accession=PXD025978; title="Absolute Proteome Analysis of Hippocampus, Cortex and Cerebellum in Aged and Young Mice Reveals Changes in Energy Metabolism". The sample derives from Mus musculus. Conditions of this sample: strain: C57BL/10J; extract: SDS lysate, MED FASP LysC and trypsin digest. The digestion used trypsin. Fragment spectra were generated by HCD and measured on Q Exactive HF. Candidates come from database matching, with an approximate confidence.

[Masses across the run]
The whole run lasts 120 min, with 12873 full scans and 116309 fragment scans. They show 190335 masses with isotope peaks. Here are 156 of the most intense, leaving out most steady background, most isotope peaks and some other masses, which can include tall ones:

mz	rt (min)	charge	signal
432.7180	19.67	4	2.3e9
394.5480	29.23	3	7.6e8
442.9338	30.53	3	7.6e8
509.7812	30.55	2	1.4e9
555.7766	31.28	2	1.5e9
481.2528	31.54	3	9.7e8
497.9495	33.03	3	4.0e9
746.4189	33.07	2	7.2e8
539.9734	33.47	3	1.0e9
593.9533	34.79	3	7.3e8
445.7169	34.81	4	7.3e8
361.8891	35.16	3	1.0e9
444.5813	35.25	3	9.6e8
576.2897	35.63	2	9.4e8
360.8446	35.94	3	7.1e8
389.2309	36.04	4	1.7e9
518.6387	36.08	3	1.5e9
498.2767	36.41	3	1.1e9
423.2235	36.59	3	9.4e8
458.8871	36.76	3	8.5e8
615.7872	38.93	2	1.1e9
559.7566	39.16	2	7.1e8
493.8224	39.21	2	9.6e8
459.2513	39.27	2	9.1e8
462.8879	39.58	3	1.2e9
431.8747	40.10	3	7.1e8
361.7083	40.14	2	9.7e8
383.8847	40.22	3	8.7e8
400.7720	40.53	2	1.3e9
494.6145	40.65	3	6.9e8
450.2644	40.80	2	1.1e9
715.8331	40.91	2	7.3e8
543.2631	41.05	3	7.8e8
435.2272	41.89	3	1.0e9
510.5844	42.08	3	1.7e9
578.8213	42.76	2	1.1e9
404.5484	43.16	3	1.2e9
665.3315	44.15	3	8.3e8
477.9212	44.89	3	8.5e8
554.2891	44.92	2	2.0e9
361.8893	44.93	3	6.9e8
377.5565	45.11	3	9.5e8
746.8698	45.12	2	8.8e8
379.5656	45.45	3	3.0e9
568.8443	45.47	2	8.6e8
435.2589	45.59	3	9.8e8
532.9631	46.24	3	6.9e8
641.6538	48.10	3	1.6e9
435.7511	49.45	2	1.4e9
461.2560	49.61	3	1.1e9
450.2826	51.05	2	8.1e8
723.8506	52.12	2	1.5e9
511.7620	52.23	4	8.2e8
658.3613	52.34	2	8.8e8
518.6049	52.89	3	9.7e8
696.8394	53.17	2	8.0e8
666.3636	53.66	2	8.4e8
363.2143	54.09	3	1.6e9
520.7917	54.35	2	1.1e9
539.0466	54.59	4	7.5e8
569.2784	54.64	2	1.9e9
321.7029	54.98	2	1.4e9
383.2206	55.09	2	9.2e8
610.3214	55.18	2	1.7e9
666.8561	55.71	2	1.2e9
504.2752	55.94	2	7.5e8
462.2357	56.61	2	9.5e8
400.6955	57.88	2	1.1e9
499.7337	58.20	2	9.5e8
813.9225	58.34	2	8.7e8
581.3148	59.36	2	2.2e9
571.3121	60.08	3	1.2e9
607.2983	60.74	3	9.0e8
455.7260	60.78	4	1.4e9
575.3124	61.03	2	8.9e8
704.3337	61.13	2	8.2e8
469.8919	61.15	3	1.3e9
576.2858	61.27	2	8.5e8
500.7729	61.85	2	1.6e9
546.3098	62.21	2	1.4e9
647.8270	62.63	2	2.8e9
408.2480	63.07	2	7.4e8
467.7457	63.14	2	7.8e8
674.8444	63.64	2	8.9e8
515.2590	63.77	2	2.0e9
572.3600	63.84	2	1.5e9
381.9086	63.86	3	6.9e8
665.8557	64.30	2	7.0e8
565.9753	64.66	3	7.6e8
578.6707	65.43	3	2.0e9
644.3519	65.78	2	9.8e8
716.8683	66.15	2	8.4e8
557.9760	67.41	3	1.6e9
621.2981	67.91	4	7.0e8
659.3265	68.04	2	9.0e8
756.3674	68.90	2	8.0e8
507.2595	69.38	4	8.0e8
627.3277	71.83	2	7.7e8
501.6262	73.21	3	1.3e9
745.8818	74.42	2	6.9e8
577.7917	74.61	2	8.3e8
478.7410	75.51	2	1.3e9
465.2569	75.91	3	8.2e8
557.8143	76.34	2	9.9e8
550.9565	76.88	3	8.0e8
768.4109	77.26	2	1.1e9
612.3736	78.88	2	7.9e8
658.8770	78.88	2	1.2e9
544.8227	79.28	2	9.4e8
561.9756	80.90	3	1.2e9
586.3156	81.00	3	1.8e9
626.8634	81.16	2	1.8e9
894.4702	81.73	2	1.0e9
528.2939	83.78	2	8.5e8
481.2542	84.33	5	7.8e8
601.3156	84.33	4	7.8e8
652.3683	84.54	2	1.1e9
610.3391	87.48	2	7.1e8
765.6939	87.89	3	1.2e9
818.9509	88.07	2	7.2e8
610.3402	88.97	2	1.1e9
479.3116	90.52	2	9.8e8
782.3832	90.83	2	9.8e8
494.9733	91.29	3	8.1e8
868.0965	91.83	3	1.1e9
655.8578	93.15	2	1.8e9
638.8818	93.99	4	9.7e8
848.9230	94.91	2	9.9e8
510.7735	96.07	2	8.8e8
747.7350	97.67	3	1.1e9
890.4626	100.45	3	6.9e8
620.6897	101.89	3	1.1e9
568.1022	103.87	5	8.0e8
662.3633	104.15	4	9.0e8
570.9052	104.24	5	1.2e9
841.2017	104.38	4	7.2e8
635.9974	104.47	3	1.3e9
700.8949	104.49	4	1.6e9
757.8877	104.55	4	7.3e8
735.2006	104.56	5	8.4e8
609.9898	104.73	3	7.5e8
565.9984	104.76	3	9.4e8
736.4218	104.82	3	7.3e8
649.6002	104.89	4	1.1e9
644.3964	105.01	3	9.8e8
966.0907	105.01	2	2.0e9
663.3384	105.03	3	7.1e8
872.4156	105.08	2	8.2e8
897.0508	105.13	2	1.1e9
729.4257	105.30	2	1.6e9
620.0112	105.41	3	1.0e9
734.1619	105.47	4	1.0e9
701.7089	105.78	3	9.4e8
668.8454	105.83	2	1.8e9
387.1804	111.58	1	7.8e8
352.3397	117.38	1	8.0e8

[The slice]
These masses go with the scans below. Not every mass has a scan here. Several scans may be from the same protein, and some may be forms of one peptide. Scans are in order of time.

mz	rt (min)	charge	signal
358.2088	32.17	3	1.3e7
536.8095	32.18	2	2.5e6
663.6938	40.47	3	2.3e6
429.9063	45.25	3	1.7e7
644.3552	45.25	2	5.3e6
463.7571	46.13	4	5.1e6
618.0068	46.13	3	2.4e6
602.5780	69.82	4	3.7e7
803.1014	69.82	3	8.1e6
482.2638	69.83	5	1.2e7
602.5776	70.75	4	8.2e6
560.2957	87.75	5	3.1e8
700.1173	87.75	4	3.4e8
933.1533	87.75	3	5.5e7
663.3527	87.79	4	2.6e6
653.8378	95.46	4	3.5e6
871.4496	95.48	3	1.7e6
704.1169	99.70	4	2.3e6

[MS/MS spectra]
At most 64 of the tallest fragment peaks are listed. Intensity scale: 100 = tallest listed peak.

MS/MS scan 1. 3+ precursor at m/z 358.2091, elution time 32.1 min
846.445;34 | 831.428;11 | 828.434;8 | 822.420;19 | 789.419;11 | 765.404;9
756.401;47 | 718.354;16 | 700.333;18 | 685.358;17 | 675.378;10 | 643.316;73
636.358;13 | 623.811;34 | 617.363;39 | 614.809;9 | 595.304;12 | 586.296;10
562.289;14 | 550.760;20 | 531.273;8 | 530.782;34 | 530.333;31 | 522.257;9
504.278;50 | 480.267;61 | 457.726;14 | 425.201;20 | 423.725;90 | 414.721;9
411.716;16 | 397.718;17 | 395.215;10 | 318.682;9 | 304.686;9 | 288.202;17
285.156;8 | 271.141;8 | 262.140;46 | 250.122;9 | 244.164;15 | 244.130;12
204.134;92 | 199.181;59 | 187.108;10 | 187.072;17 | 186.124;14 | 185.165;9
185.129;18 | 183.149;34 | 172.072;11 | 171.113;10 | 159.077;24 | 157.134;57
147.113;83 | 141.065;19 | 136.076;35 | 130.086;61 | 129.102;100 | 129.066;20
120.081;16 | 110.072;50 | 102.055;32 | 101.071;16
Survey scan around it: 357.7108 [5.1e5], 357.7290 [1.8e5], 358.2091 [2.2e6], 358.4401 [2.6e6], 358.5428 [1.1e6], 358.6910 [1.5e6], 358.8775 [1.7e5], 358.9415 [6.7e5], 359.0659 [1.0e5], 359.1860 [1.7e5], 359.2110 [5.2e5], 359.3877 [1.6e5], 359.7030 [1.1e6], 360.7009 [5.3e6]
Fragment ions: 129.10 -> y1-H2O | 130.09 -> y1-NH3 | 147.11 -> y1 | 186.12 -> y2-H2O | 187.11 -> y2-NH3 | 199.18 -> a2 | 204.13 -> y2 | 285.16 -> internal LGN | 395.22 -> y7(2+) | 414.72 -> y8-H2O(2+) | 423.73 -> y8(2+) | 480.27 -> y9(2+) | 562.29 -> y5 | 675.38 -> y6 | 789.42 -> y7 | 828.43 -> y8-H2O | 846.45 -> y8
Top hit: LLGNIRSDGK
How sure: near certain, 99%

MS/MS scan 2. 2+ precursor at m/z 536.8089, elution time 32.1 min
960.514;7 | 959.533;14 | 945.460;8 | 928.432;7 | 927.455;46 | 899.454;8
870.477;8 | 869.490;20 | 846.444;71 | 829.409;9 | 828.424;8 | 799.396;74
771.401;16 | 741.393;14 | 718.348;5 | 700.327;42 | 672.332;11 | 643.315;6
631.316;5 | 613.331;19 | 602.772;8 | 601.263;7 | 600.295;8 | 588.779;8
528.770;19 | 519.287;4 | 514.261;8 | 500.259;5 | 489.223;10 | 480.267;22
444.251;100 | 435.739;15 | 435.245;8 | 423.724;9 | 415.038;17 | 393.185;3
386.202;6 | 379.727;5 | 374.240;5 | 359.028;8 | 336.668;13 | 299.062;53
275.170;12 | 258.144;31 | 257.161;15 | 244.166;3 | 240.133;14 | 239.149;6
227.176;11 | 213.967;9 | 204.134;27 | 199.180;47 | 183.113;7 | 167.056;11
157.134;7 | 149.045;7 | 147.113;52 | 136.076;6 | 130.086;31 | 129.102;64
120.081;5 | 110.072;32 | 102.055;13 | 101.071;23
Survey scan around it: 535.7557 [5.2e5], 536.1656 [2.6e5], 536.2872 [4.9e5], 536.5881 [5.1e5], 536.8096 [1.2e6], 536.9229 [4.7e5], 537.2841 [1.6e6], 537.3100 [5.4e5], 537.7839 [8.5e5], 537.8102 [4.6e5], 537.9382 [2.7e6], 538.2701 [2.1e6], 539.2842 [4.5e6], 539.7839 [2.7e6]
Fragment ions: 129.10 -> y1-H2O | 130.09 -> y1-NH3 | 147.11 -> y1 | 199.18 -> a2 | 204.13 -> y2 | 227.18 -> b2 | 423.72 -> y8(2+) | 435.25 -> b8(2+) | 480.27 -> y9(2+) | 828.42 -> y8-H2O | 829.41 -> y8-NH3 | 846.44 -> y8 | 869.49 -> b8 | 959.53 -> y9
Top hit: LLGNIRSDGK
How sure: toss-up, 50%

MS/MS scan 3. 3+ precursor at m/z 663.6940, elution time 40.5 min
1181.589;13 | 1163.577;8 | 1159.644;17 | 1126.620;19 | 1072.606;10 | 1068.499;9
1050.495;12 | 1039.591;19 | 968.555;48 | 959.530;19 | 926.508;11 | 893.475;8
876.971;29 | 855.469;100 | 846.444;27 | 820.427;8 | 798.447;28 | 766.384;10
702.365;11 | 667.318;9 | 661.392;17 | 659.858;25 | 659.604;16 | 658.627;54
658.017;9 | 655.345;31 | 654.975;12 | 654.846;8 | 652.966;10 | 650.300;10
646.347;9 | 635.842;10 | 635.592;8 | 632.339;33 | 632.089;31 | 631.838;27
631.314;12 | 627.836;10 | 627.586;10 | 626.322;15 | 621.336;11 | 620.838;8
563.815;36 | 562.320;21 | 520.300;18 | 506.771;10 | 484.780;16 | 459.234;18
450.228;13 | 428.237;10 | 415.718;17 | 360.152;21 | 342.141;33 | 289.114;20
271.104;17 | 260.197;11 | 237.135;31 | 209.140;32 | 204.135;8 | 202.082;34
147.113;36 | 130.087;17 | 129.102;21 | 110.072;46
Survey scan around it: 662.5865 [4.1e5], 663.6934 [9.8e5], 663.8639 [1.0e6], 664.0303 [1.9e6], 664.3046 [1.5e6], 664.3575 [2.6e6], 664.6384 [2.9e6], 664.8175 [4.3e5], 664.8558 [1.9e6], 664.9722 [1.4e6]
Compared with scan 1, the neutral mass is about 916.45 Da heavier. Recurring here: scan 1's y1, y2 and y8.
Fragment ions: 110.07 -> H immonium | 129.10 -> y1-H2O | 130.09 -> y1-NH3 | 147.11 -> y1 | 204.14 -> y2 | 209.14 -> a2 | 237.14 -> b2 | 415.72 -> b7(2+) | 450.23 -> b8-H2O(2+) | 459.23 -> b8(2+) | 506.77 -> b9-H2O(2+) | 635.84 -> y12-NH3(2+) | 658.02 -> parent-NH3(3+) | 702.37 -> b6 | 820.43 -> y15(2+) | 846.44 -> y8 | 876.97 -> y16(2+) | 893.48 -> b16(2+) | 926.51 -> y17(2+) | 959.53 -> y9 | 1072.61 -> y10 | 1159.64 -> y11
Top hit: HVISQHQSLLGNIRSDGK
How sure: near certain, 99%

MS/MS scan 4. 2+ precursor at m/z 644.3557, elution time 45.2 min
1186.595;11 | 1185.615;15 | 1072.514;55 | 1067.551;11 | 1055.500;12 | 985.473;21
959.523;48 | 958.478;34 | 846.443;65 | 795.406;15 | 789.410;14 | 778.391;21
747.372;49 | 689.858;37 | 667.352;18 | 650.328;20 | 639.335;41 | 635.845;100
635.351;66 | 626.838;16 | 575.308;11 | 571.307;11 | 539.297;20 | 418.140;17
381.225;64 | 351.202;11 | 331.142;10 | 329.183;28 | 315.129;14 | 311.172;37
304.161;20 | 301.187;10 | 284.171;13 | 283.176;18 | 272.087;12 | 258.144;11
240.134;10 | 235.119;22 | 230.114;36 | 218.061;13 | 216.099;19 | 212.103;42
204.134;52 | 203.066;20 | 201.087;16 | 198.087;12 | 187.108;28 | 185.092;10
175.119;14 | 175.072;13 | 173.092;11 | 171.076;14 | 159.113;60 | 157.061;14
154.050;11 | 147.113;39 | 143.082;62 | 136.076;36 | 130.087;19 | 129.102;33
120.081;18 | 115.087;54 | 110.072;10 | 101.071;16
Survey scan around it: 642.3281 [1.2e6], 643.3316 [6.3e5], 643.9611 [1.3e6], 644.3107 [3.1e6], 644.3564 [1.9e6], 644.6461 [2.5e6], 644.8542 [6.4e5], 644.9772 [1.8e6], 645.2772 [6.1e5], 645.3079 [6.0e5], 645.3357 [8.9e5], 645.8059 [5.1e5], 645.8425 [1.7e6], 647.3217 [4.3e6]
Against scan 1, this peptide measures about 215.09 Da heavier. Recurring here: that scan's y1, y2, y7 and y8.
Fragment ions: 101.07 -> a1 | 129.10 -> y1-H2O | 130.09 -> y1-NH3 | 147.11 -> y1 | 187.11 -> y2-NH3 | 198.09 -> b2-H2O | 204.13 -> y2 | 216.10 -> b2 | 301.19 -> a3 | 311.17 -> b3-H2O | 329.18 -> b3 | 571.31 -> b11(2+) | 635.35 -> parent-H2O(2+) | 635.85 -> parent-NH3(2+) | 789.41 -> y7 | 846.44 -> y8 | 959.52 -> y9 | 1067.55 -> b10-NH3
Top hit: QSLLGNIRSDGK
How sure: near certain, 99%

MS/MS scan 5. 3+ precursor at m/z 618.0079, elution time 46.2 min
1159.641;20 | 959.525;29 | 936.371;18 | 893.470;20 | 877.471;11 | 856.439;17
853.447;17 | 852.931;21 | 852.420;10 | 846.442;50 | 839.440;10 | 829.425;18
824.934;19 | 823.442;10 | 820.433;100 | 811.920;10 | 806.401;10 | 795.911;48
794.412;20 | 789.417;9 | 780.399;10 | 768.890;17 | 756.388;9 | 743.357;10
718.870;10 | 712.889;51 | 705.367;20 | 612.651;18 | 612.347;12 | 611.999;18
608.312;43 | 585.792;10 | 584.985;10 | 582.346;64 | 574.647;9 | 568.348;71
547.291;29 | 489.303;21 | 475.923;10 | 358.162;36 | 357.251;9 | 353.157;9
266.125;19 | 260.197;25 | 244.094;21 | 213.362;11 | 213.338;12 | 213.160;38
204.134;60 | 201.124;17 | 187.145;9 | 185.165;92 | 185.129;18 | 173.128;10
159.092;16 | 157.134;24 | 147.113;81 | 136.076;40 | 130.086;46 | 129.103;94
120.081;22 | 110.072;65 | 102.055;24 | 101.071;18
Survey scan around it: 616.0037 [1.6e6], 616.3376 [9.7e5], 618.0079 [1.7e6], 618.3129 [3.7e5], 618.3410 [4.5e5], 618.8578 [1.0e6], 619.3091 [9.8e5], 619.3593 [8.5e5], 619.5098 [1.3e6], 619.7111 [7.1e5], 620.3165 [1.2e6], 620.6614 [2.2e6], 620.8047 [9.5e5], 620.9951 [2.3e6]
Compared with scan 3, the neutral mass is about 137.06 Da lighter. The peaks in common include scan 3's y1, y2, y8, y9, y11 and y15(2+). Shifted by that mass, divided by the ion's charge: scan 3's b16(2+) to 824.93 (b15(2+) here).
Fragment ions: 101.07 -> Q immonium | 110.07 -> H immonium | 129.10 -> y1-H2O | 130.09 -> y1-NH3 | 147.11 -> y1 | 173.13 -> internal IS-CO | 185.17 -> a2 | 201.12 -> internal IS | 204.13 -> y2 | 213.16 -> b2 | 266.13 -> internal QH | 353.16 -> internal SQH | 547.29 -> b5-H2O | 584.99 -> y16(3+) | 612.00 -> parent-H2O(3+) | 712.89 -> y13(2+) | 780.40 -> b7 | 789.42 -> y7 | 811.92 -> y15-NH3(2+) | 820.43 -> y15(2+) | 824.93 -> b15(2+) | 829.43 -> y8-NH3 | 846.44 -> y8 | 853.45 -> b16(2+) | 893.47 -> b8 | 959.53 -> y9 | 1159.64 -> y11
Top hit: VISQHQSLLGNIRSDGK
How sure: near certain, 99%

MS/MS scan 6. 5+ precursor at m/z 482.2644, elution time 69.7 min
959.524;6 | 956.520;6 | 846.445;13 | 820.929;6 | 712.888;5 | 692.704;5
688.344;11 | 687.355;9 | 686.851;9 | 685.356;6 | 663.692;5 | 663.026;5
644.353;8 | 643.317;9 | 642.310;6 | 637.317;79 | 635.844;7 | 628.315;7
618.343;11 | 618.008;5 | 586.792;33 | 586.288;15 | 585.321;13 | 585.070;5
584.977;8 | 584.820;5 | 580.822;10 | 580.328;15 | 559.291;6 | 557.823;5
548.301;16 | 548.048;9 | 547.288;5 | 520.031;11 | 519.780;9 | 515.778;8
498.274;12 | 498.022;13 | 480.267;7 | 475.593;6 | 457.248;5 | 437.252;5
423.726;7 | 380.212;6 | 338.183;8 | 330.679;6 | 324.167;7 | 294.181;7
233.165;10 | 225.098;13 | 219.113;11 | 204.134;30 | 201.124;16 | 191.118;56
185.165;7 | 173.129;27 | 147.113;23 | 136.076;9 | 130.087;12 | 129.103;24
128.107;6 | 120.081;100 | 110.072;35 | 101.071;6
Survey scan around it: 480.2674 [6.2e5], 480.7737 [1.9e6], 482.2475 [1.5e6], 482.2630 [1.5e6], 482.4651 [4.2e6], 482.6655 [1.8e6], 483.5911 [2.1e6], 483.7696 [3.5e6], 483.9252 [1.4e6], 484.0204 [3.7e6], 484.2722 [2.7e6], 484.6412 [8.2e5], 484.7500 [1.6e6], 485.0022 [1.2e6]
Compared with scan 3, the neutral mass is about 418.23 Da heavier. Shared peaks include scan 3's y1, y2, y8 and y9.
Fragment ions: 101.07 -> Q immonium | 110.07 -> H immonium | 120.08 -> F immonium | 129.10 -> y1-H2O | 130.09 -> y1-NH3 | 147.11 -> y1 | 173.13 -> internal LS-CO | 191.12 -> a2 | 201.12 -> internal LS | 204.13 -> y2 | 219.11 -> b2 | 225.10 -> internal SH | 324.17 -> internal SHV | 338.18 -> internal LSH | 423.73 -> y8(2+) | 437.25 -> internal LSHV | 475.59 -> y13(3+) | 480.27 -> y9(2+) | 547.29 -> y15(3+) | 580.33 -> y11(2+) | 584.98 -> y16(3+) | 618.01 -> y17(3+) | 635.84 -> y12-NH3(2+) | 644.35 -> y12(2+) | 663.69 -> y18(3+) | 692.70 -> y19(3+) | 712.89 -> y13(2+) | 846.45 -> y8 | 959.52 -> y9
Top hit: AFLSHVISQHQSLLGNIRSDGK
How sure: near certain, 99%

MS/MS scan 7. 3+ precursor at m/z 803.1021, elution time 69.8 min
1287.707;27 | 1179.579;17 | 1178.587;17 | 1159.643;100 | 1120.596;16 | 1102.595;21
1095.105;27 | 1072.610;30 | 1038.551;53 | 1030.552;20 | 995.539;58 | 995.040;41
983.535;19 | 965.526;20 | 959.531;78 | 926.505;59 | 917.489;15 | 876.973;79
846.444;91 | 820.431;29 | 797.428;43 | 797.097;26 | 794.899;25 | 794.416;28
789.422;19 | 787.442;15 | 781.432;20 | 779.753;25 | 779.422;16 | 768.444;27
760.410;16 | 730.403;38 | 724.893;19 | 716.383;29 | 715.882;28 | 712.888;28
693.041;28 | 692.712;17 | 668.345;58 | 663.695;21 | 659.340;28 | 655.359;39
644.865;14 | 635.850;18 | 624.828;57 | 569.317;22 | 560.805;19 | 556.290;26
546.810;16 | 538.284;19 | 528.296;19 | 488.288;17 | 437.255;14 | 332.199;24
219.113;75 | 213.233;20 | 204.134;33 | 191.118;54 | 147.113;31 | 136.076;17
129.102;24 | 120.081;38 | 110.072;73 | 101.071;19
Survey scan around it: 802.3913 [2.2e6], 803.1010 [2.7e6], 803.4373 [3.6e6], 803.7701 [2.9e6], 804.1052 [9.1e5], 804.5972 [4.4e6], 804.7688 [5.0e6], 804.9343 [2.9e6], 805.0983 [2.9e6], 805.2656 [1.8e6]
Same neutral mass as scan 6, at another charge and at about the same time. Shared peaks include scan 6's b2, y1, y2, y8, y9 and y13(2+).
Fragment ions: 101.07 -> Q immonium | 110.07 -> H immonium | 120.08 -> F immonium | 129.10 -> y1-H2O | 147.11 -> y1 | 191.12 -> a2 | 204.13 -> y2 | 219.11 -> b2 | 332.20 -> b3 | 437.26 -> internal LSHV | 528.30 -> y10-NH3(2+) | 538.28 -> b5-H2O | 556.29 -> b5 | 560.81 -> b10(2+) | 624.83 -> b11(2+) | 635.85 -> y12-NH3(2+) | 655.36 -> b6 | 659.34 -> b12-H2O(2+) | 668.35 -> b12(2+) | 712.89 -> y13(2+) | 715.88 -> b13-H2O(2+) | 716.38 -> b13-NH3(2+) | 724.89 -> b13(2+) | 730.40 -> y20(3+) | 768.44 -> b7 | 779.42 -> y21(3+) | 779.75 -> y21(3+) 13C | 781.43 -> b14(2+) | 789.42 -> y7 | 797.10 -> parent-H2O(3+) | 797.43 -> parent-NH3(3+) | 820.43 -> y15(2+) | 846.44 -> y8 | 876.97 -> y16(2+) | 926.51 -> y17(2+) | 959.53 -> y9 | 965.53 -> b9-H2O | 983.54 -> b9 | 995.04 -> y18(2+) | 995.54 -> y18(2+) 13C | 1038.55 -> y19(2+) | 1072.61 -> y10 | 1095.11 -> y20(2+) | 1102.60 -> b20(2+) | 1120.60 -> b10 | 1159.64 -> y11 | 1287.71 -> y12
Top hit: AFLSHVISQHQSLLGNIRSDGK
How sure: near certain, 99%

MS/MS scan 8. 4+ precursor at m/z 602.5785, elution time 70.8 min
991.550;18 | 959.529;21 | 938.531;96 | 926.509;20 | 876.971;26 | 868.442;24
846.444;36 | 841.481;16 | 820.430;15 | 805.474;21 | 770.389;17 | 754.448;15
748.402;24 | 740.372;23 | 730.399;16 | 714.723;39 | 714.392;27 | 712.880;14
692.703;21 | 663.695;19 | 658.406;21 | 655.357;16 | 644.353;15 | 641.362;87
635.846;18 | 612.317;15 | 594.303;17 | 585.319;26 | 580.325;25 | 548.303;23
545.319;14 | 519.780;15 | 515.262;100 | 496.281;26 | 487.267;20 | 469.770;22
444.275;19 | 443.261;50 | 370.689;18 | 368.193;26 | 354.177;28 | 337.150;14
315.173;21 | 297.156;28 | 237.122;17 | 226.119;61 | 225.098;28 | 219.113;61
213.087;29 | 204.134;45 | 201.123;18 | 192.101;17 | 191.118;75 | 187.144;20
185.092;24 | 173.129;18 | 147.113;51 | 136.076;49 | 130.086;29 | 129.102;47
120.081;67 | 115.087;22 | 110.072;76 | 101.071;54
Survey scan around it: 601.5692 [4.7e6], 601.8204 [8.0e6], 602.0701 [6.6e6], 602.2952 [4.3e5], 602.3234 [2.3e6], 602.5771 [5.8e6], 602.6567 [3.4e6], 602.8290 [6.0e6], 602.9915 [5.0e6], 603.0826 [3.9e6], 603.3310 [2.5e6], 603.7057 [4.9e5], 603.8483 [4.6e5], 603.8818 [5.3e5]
Same neutral mass as scan 7, in a different charge state. Shared peaks include scan 7's y2, y8, y9, y13(2+), y15(2+), y16(2+), y17(2+) and y20(3+).
Fragment ions: 101.07 -> Q immonium | 110.07 -> H immonium | 120.08 -> F immonium | 129.10 -> y1-H2O | 130.09 -> y1-NH3 | 147.11 -> y1 | 191.12 -> a2 | 204.13 -> y2 | 219.11 -> b2 | 519.78 -> y19(4+) | 580.33 -> y11(2+) | 635.85 -> y12-NH3(2+) | 644.35 -> y12(2+) | 655.36 -> b6 | 663.70 -> y18(3+) | 692.70 -> y19(3+) | 712.88 -> y13(2+) | 730.40 -> y20(3+) | 820.43 -> y15(2+) | 846.44 -> y8 | 876.97 -> y16(2+) | 926.51 -> y17(2+) | 959.53 -> y9
Top hit: AFLSHVISQHQSLLGNIRSDGK
How sure: near certain, 99%

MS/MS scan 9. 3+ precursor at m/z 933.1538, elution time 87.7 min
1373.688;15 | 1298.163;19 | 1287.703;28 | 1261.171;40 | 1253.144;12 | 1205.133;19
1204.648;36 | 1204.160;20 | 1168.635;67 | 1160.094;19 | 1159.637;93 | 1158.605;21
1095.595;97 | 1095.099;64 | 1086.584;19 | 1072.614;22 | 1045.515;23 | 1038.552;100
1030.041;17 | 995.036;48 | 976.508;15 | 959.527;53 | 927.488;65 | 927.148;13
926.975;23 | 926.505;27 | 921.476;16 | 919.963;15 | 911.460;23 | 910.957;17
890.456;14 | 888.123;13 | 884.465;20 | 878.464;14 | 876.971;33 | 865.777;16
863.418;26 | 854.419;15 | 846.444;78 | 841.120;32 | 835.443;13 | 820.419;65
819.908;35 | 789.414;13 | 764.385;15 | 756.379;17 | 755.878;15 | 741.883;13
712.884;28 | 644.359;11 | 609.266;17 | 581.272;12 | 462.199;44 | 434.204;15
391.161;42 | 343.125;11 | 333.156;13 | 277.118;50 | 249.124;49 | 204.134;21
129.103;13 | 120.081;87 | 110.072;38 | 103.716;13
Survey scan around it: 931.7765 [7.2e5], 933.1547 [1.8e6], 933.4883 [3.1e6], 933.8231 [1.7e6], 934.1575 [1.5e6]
Relative to scan 6, the neutral mass is about 390.15 Da heavier. The peaks in common include that scan's y2, y8, y9, y12(2+) and y13(2+). Shifted by that mass: scan 6's b2 to 609.27 (b5 here).
Fragment ions: 110.07 -> H immonium | 120.08 -> F immonium | 129.10 -> y1-H2O | 204.13 -> y2 | 249.12 -> a2 | 277.12 -> b2 | 333.16 -> internal NAF | 391.16 -> b3 | 434.20 -> a4 | 462.20 -> b4 | 581.27 -> a5 | 609.27 -> b5 | 644.36 -> y12(2+) | 712.88 -> y13(2+) | 755.88 -> b13(2+) | 756.38 -> b13(2+) 13C | 789.41 -> y7 | 819.91 -> b14(2+) | 841.12 -> y23(3+) | 846.44 -> y8 | 854.42 -> b15-H2O(2+) | 863.42 -> b15(2+) | 876.97 -> y16(2+) | 910.96 -> b16-H2O(2+) | 911.46 -> b16-NH3(2+) | 919.96 -> b16(2+) | 926.51 -> y17(2+) | 927.15 -> parent-H2O(3+) | 959.53 -> y9 | 976.51 -> b17(2+) | 995.04 -> y18(2+) | 1030.04 -> y19-NH3(2+) | 1038.55 -> y19(2+) | 1045.52 -> b9 | 1072.61 -> y10 | 1086.58 -> y20-NH3(2+) | 1095.10 -> y20(2+) | 1095.60 -> y20(2+) 13C | 1158.61 -> b10 | 1159.64 -> y11 | 1168.64 -> y21(2+) | 1261.17 -> y23(2+) | 1287.70 -> y12 | 1373.69 -> b12
Top hit: FENAFLSHVISQHQSLLGNIRSDGK
How sure: near certain, 99%

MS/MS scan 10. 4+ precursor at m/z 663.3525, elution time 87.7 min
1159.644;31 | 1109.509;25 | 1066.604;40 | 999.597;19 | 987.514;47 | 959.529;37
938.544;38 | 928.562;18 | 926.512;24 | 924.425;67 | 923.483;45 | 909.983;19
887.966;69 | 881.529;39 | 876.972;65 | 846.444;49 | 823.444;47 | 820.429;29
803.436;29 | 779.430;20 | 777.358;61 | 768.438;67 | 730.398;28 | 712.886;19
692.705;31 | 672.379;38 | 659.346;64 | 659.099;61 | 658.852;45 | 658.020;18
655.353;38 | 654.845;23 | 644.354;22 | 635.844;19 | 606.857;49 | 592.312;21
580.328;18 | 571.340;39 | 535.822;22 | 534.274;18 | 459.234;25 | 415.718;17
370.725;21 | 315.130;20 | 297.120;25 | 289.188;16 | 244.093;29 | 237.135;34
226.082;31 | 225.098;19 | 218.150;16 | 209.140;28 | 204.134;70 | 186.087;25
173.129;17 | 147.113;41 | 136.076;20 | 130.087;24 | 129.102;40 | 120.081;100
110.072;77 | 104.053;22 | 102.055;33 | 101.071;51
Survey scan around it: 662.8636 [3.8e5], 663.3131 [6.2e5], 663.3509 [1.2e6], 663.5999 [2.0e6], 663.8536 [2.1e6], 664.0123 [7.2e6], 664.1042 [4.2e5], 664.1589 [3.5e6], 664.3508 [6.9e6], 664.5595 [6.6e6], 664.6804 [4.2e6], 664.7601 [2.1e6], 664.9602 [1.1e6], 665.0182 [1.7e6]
Compared with scan 9, the neutral mass is about 147.06 Da lighter. Recurring here: scan 9's y2, y8, y9, y11, y12(2+), y13(2+), y16(2+) and y17(2+).
Fragment ions: 101.07 -> Q immonium | 102.06 -> a1 | 110.07 -> H immonium | 120.08 -> F immonium | 129.10 -> y1-H2O | 130.09 -> y1-NH3 | 147.11 -> y1 | 186.09 -> internal NA | 204.13 -> y2 | 209.14 -> internal HV-CO | 225.10 -> internal SH | 226.08 -> b2-H2O | 237.14 -> internal HV | 244.09 -> b2 | 297.12 -> b3-H2O | 315.13 -> b3 | 580.33 -> y11(2+) | 635.84 -> y12-NH3(2+) | 644.35 -> y12(2+) | 658.85 -> parent-H2O(4+) | 659.10 -> parent-H2O(4+) 13C | 659.35 -> parent-H2O(4+) 13C2 | 692.71 -> y19(3+) | 712.89 -> y13(2+) | 730.40 -> y20(3+) | 820.43 -> y15(2+) | 846.44 -> y8 | 876.97 -> y16(2+) | 926.51 -> y17(2+) | 959.53 -> y9 | 1159.64 -> y11
Top hit: ENAFLSHVISQHQSLLGNIRSDGK
How sure: near certain, 99%

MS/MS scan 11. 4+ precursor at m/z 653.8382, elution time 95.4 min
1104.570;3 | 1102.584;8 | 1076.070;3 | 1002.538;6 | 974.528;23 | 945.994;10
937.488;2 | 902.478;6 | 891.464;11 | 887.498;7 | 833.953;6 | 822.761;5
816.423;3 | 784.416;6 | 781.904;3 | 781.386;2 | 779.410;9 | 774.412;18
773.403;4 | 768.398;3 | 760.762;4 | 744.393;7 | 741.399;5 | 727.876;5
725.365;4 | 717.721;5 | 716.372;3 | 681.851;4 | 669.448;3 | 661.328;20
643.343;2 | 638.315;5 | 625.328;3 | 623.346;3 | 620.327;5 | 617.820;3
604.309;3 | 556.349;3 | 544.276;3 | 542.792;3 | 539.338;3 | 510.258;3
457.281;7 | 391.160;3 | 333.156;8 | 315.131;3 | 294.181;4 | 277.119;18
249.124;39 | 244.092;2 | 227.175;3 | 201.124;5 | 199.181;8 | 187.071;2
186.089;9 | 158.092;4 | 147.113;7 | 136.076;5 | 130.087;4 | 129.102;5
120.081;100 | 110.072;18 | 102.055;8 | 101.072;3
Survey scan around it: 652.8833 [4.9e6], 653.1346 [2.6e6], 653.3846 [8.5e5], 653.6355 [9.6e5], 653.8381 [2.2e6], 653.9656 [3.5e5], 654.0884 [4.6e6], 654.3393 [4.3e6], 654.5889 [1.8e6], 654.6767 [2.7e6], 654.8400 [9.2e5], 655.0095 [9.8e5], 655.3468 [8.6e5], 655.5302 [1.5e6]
Against scan 9, this peptide measures about 185.12 Da lighter. The peaks in common include scan 9's b2 and b3. Moved by the same mass: that scan's y7 to 604.31 (y5 here), y8 to 661.33 (y6 here), y9 to 774.41 (y7 here), y10 to 887.50 (y8 here), y11 to 974.53 (y9 here).
Fragment ions: 101.07 -> Q immonium | 102.06 -> E immonium | 110.07 -> H immonium | 120.08 -> F immonium | 158.09 -> internal NA-CO | 186.09 -> internal NA | 199.18 -> internal LL-CO | 201.12 -> internal LS | 227.18 -> internal LL | 244.09 -> internal EN | 249.12 -> a2 | 277.12 -> b2 | 315.13 -> internal ENA | 333.16 -> internal NAF | 391.16 -> b3 | 542.79 -> y10-H2O(2+) | 604.31 -> y5 | 620.33 -> y11(2+) | 661.33 -> y6 | 717.72 -> y19(3+) | 727.88 -> y13(2+) | 741.40 -> y20(3+) | 774.41 -> y7 | 779.41 -> y21(3+) | 784.42 -> y14(2+) | 833.95 -> y15(2+) | 887.50 -> y8 | 902.48 -> y16(2+) | 937.49 -> y17-NH3(2+) | 945.99 -> y17(2+) | 974.53 -> y9 | 1002.54 -> y18(2+) | 1076.07 -> y19(2+) | 1102.58 -> y10
Top hit: FENAFLSHVISQHQSLLGNIRSD
How sure: near certain, 99%

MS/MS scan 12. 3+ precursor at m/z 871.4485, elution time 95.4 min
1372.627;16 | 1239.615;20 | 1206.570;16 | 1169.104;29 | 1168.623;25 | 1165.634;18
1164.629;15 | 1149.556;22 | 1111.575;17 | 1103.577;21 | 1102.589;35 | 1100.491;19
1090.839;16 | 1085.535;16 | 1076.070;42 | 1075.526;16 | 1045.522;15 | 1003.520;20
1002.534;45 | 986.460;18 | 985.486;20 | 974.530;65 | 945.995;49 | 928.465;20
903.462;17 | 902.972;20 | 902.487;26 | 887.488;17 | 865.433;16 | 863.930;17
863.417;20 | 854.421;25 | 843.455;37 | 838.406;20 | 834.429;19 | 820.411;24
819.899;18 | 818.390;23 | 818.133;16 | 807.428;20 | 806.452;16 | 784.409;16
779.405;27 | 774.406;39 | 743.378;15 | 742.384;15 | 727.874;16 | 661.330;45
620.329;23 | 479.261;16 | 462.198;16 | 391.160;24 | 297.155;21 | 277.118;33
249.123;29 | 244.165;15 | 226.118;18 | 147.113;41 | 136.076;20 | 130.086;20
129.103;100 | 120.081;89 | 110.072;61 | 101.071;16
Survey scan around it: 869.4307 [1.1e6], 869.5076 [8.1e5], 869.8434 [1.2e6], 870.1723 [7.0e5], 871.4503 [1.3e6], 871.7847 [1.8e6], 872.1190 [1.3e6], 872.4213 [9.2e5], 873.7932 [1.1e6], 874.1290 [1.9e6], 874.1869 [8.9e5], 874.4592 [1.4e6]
The same neutral mass as scan 11, at another charge and at about the same time. The peaks in common include scan 11's y11(2+), y13(2+), y14(2+), y16(2+), y17(2+), y18(2+), y19(2+) and y21(3+).
Fragment ions: 101.07 -> Q immonium | 110.07 -> H immonium | 120.08 -> F immonium | 249.12 -> a2 | 277.12 -> b2 | 391.16 -> b3 | 462.20 -> b4 | 479.26 -> y9-NH3(2+) | 620.33 -> y11(2+) | 661.33 -> y6 | 727.87 -> y13(2+) | 774.41 -> y7 | 779.41 -> y21(3+) | 784.41 -> y14(2+) | 819.90 -> b14(2+) | 854.42 -> b15-H2O(2+) | 863.42 -> b15(2+) | 865.43 -> parent-H2O(3+) | 887.49 -> y8 | 902.49 -> y16(2+) | 946.00 -> y17(2+) | 974.53 -> y9 | 1002.53 -> y18(2+) | 1045.52 -> b9 | 1076.07 -> y19(2+) | 1102.59 -> y10 | 1111.58 -> y20(2+) | 1168.62 -> y21(2+)
Top hit: FENAFLSHVISQHQSLLGNIRSD
How sure: near certain, 99%

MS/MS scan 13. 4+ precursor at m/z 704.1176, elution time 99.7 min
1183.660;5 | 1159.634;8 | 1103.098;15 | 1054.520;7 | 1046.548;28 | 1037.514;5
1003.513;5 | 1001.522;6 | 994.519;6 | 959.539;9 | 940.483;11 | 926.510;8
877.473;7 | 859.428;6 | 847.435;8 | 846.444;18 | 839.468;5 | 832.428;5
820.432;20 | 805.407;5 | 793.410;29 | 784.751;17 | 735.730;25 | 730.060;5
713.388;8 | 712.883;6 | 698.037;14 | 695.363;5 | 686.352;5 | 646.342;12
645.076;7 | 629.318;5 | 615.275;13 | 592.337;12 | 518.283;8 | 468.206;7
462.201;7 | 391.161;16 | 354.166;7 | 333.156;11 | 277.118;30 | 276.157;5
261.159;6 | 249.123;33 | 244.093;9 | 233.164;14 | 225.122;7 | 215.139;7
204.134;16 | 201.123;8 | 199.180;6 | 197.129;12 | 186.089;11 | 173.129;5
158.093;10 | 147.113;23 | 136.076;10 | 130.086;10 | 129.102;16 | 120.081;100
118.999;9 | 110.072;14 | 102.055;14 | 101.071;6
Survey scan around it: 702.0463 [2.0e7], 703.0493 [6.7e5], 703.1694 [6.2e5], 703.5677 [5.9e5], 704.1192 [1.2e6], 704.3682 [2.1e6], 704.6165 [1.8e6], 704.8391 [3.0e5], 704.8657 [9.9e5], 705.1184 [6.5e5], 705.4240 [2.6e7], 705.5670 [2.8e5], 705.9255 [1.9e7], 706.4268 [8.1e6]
Against scan 9, this peptide measures about 16.00 Da heavier. Recurring here: scan 9's b3, b4, y2, y8, y9, y11, y13(2+) and y17(2+). Shifted by that mass, divided by the ion's charge: that scan's y19(2+) to 1046.55, y20(2+) to 1103.10.
Fragment ions: 101.07 -> Q immonium | 102.06 -> E immonium | 110.07 -> H immonium | 120.08 -> F immonium | 129.10 -> y1-H2O | 130.09 -> y1-NH3 | 147.11 -> y1 | 158.09 -> internal NA-CO | 173.13 -> internal LS-CO | 186.09 -> internal NA | 201.12 -> internal LS | 204.13 -> y2 | 233.16 -> internal FL-CO | 244.09 -> internal EN | 249.12 -> a2 | 261.16 -> internal FL | 277.12 -> b2 | 333.16 -> internal NAF | 391.16 -> b3 | 462.20 -> b4 | 518.28 -> y14(3+) | 698.04 -> y19(3+) | 712.88 -> y13(2+) | 713.39 -> y13(2+) 13C | 735.73 -> y20(3+) | 784.75 -> y21(3+) | 820.43 -> y15(2+) | 832.43 -> b22(3+) | 846.44 -> y8 | 926.51 -> y17(2+) | 959.54 -> y9 | 994.52 -> y18-NH3(2+) | 1046.55 -> y19(2+) | 1103.10 -> y20(2+) | 1159.63 -> y11
Top hit: FENAFLSH[+15.9949]VISQHQSLLGNIRSDGK
How sure: likely, 70%

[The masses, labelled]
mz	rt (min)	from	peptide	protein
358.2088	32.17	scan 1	LLGNIRSDGK	Atp5f1a
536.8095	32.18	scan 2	LLGNIRSDGK (only a guess)	Atp5f1a, if the peptide is right
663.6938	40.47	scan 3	HVISQHQSLLGNIRSDGK	Atp5f1a
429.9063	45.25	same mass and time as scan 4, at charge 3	QSLLGNIRSDGK	Atp5f1a
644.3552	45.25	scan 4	QSLLGNIRSDGK	Atp5f1a
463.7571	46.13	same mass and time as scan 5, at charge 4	VISQHQSLLGNIRSDGK	Atp5f1a
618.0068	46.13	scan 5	VISQHQSLLGNIRSDGK	Atp5f1a
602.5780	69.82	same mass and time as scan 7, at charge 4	AFLSHVISQHQSLLGNIRSDGK	Atp5f1a
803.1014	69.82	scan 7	AFLSHVISQHQSLLGNIRSDGK	Atp5f1a
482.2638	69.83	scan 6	AFLSHVISQHQSLLGNIRSDGK	Atp5f1a
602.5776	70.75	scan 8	AFLSHVISQHQSLLGNIRSDGK	Atp5f1a
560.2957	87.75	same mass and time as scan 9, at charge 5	FENAFLSHVISQHQSLLGNIRSDGK	Atp5f1a
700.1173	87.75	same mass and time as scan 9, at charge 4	FENAFLSHVISQHQSLLGNIRSDGK	Atp5f1a
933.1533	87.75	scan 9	FENAFLSHVISQHQSLLGNIRSDGK	Atp5f1a
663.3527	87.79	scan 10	ENAFLSHVISQHQSLLGNIRSDGK	Atp5f1a
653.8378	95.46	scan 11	FENAFLSHVISQHQSLLGNIRSD	Atp5f1a
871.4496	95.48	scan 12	FENAFLSHVISQHQSLLGNIRSD	Atp5f1a
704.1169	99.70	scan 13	FENAFLSH[+15.9949]VISQHQSLLGNIRSDGK (uncertain)	Atp5f1a, if the peptide is right

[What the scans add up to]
- Scans 1, 3, 4, 5, 6, 7, 8, 9, 10, 11 and 12: 8 peptides of ATP synthase F(1) complex subunit alpha, mitochondrial (Atp5f1a, Q03265). These scans cover residues 507-531 of its 553 residues. Scans 2 and 13 may belong here too.